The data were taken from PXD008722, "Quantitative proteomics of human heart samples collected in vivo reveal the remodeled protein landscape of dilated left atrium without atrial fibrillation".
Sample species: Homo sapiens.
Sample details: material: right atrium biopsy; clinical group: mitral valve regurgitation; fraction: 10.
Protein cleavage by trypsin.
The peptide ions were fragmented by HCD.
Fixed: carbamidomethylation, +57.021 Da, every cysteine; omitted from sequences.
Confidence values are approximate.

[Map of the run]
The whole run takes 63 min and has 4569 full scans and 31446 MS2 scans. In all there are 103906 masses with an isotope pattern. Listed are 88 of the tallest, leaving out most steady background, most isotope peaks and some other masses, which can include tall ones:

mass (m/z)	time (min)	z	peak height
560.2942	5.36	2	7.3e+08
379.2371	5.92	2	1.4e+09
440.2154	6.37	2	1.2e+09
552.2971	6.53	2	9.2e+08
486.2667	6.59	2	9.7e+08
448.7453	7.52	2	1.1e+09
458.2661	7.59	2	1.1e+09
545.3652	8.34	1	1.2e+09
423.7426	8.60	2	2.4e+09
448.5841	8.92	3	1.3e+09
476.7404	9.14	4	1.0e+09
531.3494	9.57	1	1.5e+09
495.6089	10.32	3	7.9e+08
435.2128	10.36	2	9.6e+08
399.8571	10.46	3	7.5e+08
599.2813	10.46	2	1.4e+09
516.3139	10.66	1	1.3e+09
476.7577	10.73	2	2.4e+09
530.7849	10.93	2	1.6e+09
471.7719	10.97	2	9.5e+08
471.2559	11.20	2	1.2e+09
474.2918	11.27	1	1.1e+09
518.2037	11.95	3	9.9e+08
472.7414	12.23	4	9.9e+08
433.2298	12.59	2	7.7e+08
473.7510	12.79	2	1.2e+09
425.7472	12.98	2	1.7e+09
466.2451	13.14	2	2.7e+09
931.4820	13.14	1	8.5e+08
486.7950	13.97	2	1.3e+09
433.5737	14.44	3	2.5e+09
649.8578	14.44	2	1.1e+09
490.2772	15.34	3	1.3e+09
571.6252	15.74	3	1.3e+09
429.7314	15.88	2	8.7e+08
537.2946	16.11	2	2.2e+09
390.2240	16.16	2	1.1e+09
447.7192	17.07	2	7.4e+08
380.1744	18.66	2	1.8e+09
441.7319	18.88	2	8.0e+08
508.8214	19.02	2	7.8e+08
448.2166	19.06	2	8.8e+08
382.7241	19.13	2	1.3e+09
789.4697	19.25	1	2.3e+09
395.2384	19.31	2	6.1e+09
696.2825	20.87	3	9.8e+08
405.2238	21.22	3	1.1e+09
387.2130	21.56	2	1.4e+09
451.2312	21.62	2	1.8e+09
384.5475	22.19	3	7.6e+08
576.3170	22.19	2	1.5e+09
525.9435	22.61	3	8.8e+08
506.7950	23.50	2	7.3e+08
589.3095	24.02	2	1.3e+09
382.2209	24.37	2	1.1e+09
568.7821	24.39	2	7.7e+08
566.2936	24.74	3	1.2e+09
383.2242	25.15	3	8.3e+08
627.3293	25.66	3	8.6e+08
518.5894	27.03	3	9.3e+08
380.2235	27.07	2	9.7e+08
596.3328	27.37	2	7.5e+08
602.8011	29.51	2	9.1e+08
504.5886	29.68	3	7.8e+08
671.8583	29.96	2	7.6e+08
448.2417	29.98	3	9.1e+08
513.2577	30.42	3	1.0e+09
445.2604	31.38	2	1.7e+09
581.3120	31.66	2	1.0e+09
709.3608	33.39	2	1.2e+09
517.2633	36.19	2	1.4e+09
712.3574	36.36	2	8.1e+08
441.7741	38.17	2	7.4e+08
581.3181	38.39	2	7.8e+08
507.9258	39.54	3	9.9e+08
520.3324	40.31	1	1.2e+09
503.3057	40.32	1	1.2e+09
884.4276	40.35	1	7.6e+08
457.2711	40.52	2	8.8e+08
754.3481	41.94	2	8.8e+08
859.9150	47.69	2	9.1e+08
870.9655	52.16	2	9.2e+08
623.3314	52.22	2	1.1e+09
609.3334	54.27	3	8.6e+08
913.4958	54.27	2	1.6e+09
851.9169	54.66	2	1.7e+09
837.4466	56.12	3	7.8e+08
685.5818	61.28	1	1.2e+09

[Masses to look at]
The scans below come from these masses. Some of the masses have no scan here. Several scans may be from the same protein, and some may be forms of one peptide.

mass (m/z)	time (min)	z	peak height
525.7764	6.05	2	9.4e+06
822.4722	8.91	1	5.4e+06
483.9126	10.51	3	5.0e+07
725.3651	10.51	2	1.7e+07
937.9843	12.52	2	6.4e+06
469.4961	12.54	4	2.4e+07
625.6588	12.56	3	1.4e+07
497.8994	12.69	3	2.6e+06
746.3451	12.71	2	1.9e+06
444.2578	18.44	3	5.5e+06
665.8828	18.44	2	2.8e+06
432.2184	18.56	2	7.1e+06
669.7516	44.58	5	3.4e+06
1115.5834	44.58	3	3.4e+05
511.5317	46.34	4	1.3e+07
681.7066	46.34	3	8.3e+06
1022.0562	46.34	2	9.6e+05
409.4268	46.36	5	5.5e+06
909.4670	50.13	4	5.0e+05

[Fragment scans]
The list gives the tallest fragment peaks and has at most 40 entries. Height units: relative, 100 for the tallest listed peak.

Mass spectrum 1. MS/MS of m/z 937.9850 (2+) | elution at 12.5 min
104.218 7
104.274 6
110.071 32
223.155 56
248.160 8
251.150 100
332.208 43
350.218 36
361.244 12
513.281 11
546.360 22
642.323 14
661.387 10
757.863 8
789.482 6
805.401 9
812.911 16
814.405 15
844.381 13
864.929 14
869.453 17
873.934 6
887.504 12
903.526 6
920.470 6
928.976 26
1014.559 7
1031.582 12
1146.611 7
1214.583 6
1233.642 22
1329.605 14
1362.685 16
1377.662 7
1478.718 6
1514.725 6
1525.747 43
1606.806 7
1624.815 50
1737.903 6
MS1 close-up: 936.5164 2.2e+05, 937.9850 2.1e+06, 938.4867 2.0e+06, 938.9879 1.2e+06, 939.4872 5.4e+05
Annotation:
248.160: y2+ +TK
361.244: y3+ +L
546.360: y5+ +GK
661.387: y6+ +D
789.482: y7+ +K
903.526: y8+ +N
1031.582: y9+ +Q
1146.611: y10+ +D
1233.642: y11+ +S
1362.685: y12+ +E
1525.747: y13+ +Y
1624.815: y14+ +V
812.911: y14++
1737.903: y15+ +L
869.453: y15++
251.150: b2+ +HL
350.218: b3+ +V
513.281: b4+ +Y
642.323: b5+ +E
844.381: b7+ +SD
1214.583: b10+ +QNK
1329.605: b11+ +D
1514.725: b13+ +GK
757.863: b13++
814.405: b14++ +L
864.929: b15++ +T
1014.559: y9-NH3+
1606.806: y14-H2O+
332.208: b3-H2O+
805.401: b14-H2O++
223.155: a2+
928.976: parent-H2O++
110.071: immonium H
Candidate peptides:
1. HLVYESDQNKDGKLTK [secure]
Protein: Calumenin (CALU, O43852)

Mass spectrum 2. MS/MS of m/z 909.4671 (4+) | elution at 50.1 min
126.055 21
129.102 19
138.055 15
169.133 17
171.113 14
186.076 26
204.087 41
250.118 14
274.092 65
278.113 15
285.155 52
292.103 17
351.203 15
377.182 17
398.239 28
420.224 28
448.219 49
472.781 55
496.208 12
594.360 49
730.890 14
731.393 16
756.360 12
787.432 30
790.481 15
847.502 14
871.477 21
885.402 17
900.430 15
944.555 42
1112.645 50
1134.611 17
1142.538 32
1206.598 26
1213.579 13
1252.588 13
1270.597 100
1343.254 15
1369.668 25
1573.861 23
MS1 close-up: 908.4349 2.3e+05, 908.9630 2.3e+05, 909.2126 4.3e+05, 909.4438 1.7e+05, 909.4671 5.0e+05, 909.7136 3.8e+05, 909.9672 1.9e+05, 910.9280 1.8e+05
Annotation: no ion series assigned
Candidate peptides: no reliable match
Seems to contain ions of: AVNYVGAGTVEFIM[+15.9949]DSK/2 at m/z 908.94, with b2+ 171.113, b3+ 285.155, b4+ 448.219, y4+ 496.208, y6+ 756.360, y7+ 885.402, y10+ 1142.538, y11+ 1213.579, y12+ 1270.597, y13+ 1369.668

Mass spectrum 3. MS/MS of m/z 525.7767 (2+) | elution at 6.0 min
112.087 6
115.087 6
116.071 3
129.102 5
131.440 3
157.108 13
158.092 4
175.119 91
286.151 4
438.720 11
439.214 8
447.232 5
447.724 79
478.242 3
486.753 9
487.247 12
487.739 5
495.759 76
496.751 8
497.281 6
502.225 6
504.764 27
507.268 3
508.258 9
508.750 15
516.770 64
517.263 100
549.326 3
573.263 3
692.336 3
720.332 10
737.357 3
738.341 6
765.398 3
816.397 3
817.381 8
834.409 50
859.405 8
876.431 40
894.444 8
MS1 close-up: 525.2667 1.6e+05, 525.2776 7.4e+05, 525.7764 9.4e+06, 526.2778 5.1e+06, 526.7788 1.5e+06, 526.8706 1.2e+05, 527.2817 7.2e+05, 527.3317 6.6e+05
Annotation:
175.119: y1+ +R
549.326: y4+ +AFR
765.398: y6+ +SE
894.444: y7+ +E
447.724: y7++
286.151: b2+ +RE
502.225: b4+ +SE
573.263: b5+ +A
720.332: b6+ +F
876.431: b7+ +R
438.720: b7++
157.108: y1-H2O+
158.092: y1-NH3+
439.214: y7-NH3++
859.405: b7-NH3+
692.336: a6+
516.770: parent-H2O++
517.263: parent-NH3++
112.087: immonium R-NH3
Candidate peptides:
1. RESEAFRR [secure]
Protein: Myomesin-1 (MYOM1, P52179)

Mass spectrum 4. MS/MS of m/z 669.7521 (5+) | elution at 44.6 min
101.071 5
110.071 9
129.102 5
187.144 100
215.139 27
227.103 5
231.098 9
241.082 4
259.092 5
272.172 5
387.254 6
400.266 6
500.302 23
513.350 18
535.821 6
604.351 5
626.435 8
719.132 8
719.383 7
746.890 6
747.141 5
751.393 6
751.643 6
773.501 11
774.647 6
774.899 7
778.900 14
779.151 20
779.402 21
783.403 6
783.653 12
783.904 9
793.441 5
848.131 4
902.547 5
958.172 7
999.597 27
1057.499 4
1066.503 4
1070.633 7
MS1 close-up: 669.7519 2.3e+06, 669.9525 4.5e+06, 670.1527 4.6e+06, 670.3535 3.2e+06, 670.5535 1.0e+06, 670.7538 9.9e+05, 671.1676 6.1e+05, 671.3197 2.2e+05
Annotation:
272.172: y2+ +PR
400.266: y3+ +K
513.350: y4+ +I
626.435: y5+ +I
773.501: y6+ +F
387.254: y6++
902.547: y7+ +E
999.597: y8+ +P
500.302: y8++
1070.633: y9+ +A
535.821: y9++
604.351: y10++ +H
793.441: y20+++
958.172: y24+++
215.139: b2+ +TL
187.144: a2+
227.103: int PE
231.098: int ET
241.082: int EE-H2O
259.092: int EE
110.071: immonium H
Candidate peptides:
1. TLEETETYHAKLNEDHLLHAPEFIIKPR [probable]
Protein: Myomesin-1 (MYOM1, P52179)

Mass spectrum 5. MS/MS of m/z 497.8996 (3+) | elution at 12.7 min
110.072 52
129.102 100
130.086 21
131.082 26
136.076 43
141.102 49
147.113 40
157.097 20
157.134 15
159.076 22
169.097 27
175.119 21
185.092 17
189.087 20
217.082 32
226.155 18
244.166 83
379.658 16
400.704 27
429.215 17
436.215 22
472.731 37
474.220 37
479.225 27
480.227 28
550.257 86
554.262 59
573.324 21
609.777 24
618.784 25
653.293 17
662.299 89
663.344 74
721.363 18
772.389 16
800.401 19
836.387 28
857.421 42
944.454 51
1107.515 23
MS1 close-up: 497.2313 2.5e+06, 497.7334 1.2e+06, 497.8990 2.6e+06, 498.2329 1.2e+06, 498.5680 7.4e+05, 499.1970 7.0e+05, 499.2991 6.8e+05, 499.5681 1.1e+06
Annotation:
175.119: y1+ +R
436.215: y4+ +SSS
550.257: y5+ +N
663.344: y6+ +L
800.401: y7+ +H
400.704: y7++
857.421: y8+ +G
429.215: y8++
944.454: y9+ +S
472.731: y9++
1107.515: y10+ +Y
554.262: y10++
618.784: y11++ +E
662.299: y12++ +S
474.220: y13+++ +P
169.097: b2+ +AP
609.777: y11-H2O++
653.293: y12-H2O++
141.102: a2+
157.097: int PS-CO
185.092: int PS
189.087: int SE-CO
217.082: int SE
110.072: immonium H
136.076: immonium Y
Candidate peptides:
1. APSEYSGHLNSSSR [secure]
Protein: Isoform 4 of Leucine-rich repeat flightless-interacting protein 1 (LRRFIP1, Q32MZ4-4)

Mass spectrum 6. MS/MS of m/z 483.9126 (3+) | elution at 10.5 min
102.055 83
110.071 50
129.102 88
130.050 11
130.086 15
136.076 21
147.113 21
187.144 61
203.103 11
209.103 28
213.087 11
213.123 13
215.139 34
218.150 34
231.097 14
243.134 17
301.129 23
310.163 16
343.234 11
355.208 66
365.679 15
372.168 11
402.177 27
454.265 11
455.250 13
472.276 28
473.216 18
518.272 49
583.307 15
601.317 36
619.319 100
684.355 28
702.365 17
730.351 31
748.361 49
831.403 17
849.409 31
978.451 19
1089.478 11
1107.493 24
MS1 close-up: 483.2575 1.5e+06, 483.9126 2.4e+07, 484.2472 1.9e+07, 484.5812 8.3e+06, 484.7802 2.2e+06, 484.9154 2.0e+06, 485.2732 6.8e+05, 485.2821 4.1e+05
Annotation:
147.113: y1+ +K
218.150: y2+ +A
355.208: y3+ +H
518.272: y4+ +Y
619.319: y5+ +T
310.163: y5++
748.361: y6+ +E
849.409: y7+ +T
978.451: y8+ +E
1107.493: y9+ +E
343.234: b3+ +KTL
472.276: b4+ +E
601.317: b5+ +E
702.365: b6+ +T
831.403: b7+ +E
129.102: y1-H2O+
130.086: y1-NH3+
730.351: y6-H2O+
365.679: y6-H2O++
1089.478: y9-H2O+
213.123: b2-NH3+
454.265: b4-H2O+
455.250: b4-NH3+
583.307: b5-H2O+
684.355: b6-H2O+
187.144: int TL-CO
203.103: int ET-CO
209.103: int HA
213.087: int ET-H2O
215.139: int TL
231.097: int ET
243.134: int LE
301.129: int YH
372.168: int YHA
402.177: int TYH
473.216: int TYHA
102.055: immonium E
110.071: immonium H
136.076: immonium Y
Candidate peptides:
1. KTLEETETYHAK [secure]
Protein: Myomesin-1 (MYOM1, P52179)

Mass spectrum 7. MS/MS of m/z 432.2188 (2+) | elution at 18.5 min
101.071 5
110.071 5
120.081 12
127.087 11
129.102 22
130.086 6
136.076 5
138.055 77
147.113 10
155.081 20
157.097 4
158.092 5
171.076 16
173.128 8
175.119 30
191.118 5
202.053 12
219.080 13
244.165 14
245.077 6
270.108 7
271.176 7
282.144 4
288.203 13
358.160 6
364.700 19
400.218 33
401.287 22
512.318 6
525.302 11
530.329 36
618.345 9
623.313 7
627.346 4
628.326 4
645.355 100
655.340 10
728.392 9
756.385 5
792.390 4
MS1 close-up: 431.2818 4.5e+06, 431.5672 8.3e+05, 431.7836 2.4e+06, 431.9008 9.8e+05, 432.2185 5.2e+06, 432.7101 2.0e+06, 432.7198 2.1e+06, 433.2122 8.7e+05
Annotation:
175.119: y1+ +R
288.203: y2+ +L
401.287: y3+ +L
530.329: y4+ +E
645.355: y5+ +D
792.390: y6+ +M[+15.9949]
219.080: b2+ +AM[+15.9949]
158.092: y1-NH3+
271.176: y2-NH3+
512.318: y4-H2O+
627.346: y5-H2O+
628.326: y5-NH3+
728.392: y6-CH4SO+
155.081: b2-CH4SO+
270.108: b3-CH4SO+
400.218: parent-CH4SO++
245.077: int DE
358.160: int DEL
Candidate peptides:
1. AM[+15.9949]DELLR [secure]
Protein: Malonyl-CoA decarboxylase, mitochondrial (MLYCD, O95822) (or a close relative)

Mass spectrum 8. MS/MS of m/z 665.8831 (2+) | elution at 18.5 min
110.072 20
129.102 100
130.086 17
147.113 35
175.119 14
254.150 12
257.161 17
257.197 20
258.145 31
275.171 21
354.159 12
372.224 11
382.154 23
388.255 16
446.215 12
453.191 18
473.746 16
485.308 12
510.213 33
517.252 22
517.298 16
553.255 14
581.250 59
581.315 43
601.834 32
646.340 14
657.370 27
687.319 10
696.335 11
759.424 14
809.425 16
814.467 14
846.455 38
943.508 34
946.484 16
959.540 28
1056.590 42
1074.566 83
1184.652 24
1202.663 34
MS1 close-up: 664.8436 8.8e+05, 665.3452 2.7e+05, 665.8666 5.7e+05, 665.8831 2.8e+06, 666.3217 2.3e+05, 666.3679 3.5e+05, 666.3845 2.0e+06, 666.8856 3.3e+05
Annotation:
147.113: y1+ +K
275.171: y2+ +Q
388.255: y3+ +I
517.298: y4+ +E
646.340: y5+ +E
759.424: y6+ +L
846.455: y7+ +S
959.540: y8+ +L
1074.566: y9+ +D
1202.663: y10+ +K
601.834: y10++
257.197: b2+ +KK
372.224: b3+ +D
485.308: b4+ +L
814.467: b7+ +SLE
943.508: b8+ +E
1056.590: b9+ +I
1184.652: b10+ +Q
129.102: y1-H2O+
130.086: y1-NH3+
257.161: y2-H2O+
258.145: y2-NH3+
657.370: parent-NH3++
Candidate peptides:
1. KKDLSLEEIQK [secure]
Protein: Stathmin (STMN1, P16949) (or a close relative)

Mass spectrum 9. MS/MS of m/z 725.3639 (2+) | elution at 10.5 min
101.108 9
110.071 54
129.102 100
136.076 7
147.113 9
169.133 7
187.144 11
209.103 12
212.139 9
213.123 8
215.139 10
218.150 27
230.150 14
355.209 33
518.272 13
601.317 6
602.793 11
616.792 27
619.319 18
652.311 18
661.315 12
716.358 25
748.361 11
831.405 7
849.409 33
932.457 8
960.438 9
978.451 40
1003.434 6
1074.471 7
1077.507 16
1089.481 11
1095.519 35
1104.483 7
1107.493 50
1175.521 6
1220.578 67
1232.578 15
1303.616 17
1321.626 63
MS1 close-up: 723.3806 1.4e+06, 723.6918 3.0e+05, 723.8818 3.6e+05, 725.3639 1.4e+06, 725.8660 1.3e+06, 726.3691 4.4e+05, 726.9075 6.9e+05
Same neutral mass as scan 6, at another charge and at about the same time. Shared peaks include scan 6's y2+, y3+, y4+, y5+, y6+, y7+, y8+ and y9+.
Annotation:
147.113: y1+ +K
218.150: y2+ +A
355.209: y3+ +H
518.272: y4+ +Y
619.319: y5+ +T
748.361: y6+ +E
849.409: y7+ +T
978.451: y8+ +E
1107.493: y9+ +E
1220.578: y10+ +L
1321.626: y11+ +T
661.315: y11++
230.150: b2+ +KT
601.317: b5+ +LEE
831.405: b7+ +TE
932.457: b8+ +T
1095.519: b9+ +Y
1232.578: b10+ +H
616.792: b10++
1303.616: b11+ +A
652.311: b11++
129.102: y1-H2O+
960.438: y8-H2O+
1089.481: y9-H2O+
212.139: b2-H2O+
213.123: b2-NH3+
1077.507: b9-H2O+
101.108: a1+
716.358: parent-H2O++
187.144: int TL-CO
209.103: int HA
215.139: int TL
110.071: immonium H
136.076: immonium Y
Candidate peptides:
1. KTLEETETYHAK [secure]
Protein: Myomesin-1 (MYOM1, P52179)

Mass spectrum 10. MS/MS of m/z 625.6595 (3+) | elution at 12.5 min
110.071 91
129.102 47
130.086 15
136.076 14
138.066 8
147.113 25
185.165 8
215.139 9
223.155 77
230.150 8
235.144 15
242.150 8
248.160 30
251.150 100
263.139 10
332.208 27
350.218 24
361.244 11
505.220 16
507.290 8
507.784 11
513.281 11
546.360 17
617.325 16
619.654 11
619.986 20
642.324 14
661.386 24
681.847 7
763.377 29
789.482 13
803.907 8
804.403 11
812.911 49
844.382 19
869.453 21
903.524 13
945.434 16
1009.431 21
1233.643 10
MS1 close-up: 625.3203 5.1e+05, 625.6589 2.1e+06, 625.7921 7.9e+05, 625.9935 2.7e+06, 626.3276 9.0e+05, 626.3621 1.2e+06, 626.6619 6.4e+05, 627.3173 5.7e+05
The same neutral mass as scan 1, in a different charge state and at about the same time. The peaks in common include scan 1's y3+, y5+, y6+, y7+, y8+, y11+, y14++ and y15++.
Annotation:
147.113: y1+ +K
248.160: y2+ +T
361.244: y3+ +L
546.360: y5+ +GK
661.386: y6+ +D
789.482: y7+ +K
903.524: y8+ +N
1233.643: y11+ +SDQ
617.325: y11++
681.847: y12++ +E
763.377: y13++ +Y
812.911: y14++ +V
869.453: y15++ +L
251.150: b2+ +HL
350.218: b3+ +V
513.281: b4+ +Y
642.324: b5+ +E
844.382: b7+ +SD
129.102: y1-H2O+
130.086: y1-NH3+
230.150: y2-H2O+
507.290: y9-H2O++
507.784: y9-NH3++
803.907: y14-H2O++
804.403: y14-NH3++
332.208: b3-H2O+
223.155: a2+
619.654: parent-H2O+++
619.986: parent-NH3+++
215.139: int LT
235.144: int VY-CO
263.139: int VY
110.071: immonium H
136.076: immonium Y
Candidate peptides:
1. HLVYESDQNKDGKLTK [secure]
Protein: Calumenin (CALU, O43852)

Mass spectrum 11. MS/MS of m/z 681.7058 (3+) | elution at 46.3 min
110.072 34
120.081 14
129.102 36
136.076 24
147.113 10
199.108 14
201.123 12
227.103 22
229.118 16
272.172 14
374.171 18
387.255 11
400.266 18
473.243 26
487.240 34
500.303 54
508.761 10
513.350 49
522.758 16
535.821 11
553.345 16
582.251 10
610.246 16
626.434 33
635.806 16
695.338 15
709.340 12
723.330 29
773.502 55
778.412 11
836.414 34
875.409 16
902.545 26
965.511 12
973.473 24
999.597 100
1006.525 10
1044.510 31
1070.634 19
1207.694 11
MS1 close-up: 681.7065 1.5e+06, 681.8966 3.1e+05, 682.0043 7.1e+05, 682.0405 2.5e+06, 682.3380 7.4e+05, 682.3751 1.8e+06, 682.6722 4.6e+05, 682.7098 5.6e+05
Against scan 4, the neutral mass is about 1301.63 Da lighter. Recurring here: scan 4's y5+, y6+, y6++, y7+, y8+, y8++, y9+ and y9++.
Annotation:
272.172: y2+ +PR
400.266: y3+ +K
513.350: y4+ +I
626.434: y5+ +I
773.502: y6+ +F
387.255: y6++
902.545: y7+ +E
999.597: y8+ +P
500.303: y8++
1070.634: y9+ +A
535.821: y9++
1207.694: y10+ +H
965.511: y16++
229.118: b2+ +LN[+0.9840]
610.246: b5+ +EDH
723.330: b6+ +L
836.414: b7+ +L
973.473: b8+ +H
487.240: b8++
1044.510: b9+ +A
522.758: b9++
635.806: b11++ +PE
709.340: b12++ +F
201.123: a2+
582.251: a5+
695.338: a6+
199.108: int PE-CO
227.103: int PE
374.171: int PEF
110.072: immonium H
120.081: immonium F
Candidate peptides:
1. LN[+0.9840]EDHLLHAPEFIIKPR [secure]
Protein: Myomesin-1 (MYOM1, P52179)

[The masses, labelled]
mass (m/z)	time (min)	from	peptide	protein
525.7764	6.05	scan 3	RESEAFRR	MYOM1
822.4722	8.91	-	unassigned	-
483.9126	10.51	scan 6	KTLEETETYHAK	MYOM1
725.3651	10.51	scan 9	KTLEETETYHAK	MYOM1
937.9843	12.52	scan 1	HLVYESDQNKDGKLTK	CALU
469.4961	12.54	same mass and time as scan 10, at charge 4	HLVYESDQNKDGKLTK	CALU
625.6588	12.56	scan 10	HLVYESDQNKDGKLTK	CALU
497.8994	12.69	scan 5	APSEYSGHLNSSSR	LRRFIP1
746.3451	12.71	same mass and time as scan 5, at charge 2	APSEYSGHLNSSSR	LRRFIP1
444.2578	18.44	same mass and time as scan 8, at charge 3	KKDLSLEEIQK	STMN1 (or a close relative)
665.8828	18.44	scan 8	KKDLSLEEIQK	STMN1 (or a close relative)
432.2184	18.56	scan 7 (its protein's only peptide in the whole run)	AM[+15.9949]DELLR	MLYCD (or a close relative) (rests on one peptide)
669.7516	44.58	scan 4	TLEETETYHAKLNEDHLLHAPEFIIKPR	MYOM1
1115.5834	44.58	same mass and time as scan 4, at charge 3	TLEETETYHAKLNEDHLLHAPEFIIKPR	MYOM1
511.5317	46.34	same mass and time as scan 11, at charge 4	LN[+0.9840]EDHLLHAPEFIIKPR	MYOM1
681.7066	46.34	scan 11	LN[+0.9840]EDHLLHAPEFIIKPR	MYOM1
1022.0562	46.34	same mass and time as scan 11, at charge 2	LN[+0.9840]EDHLLHAPEFIIKPR	MYOM1
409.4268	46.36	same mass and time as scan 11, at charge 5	LN[+0.9840]EDHLLHAPEFIIKPR	MYOM1
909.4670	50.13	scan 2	unassigned	-

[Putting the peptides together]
- Scans 3, 4, 6, 9 and 11: 4 peptides of Myomesin-1 (MYOM1, P52179). These scans cover residues 56-63 and 256-284 of its 1685 residues.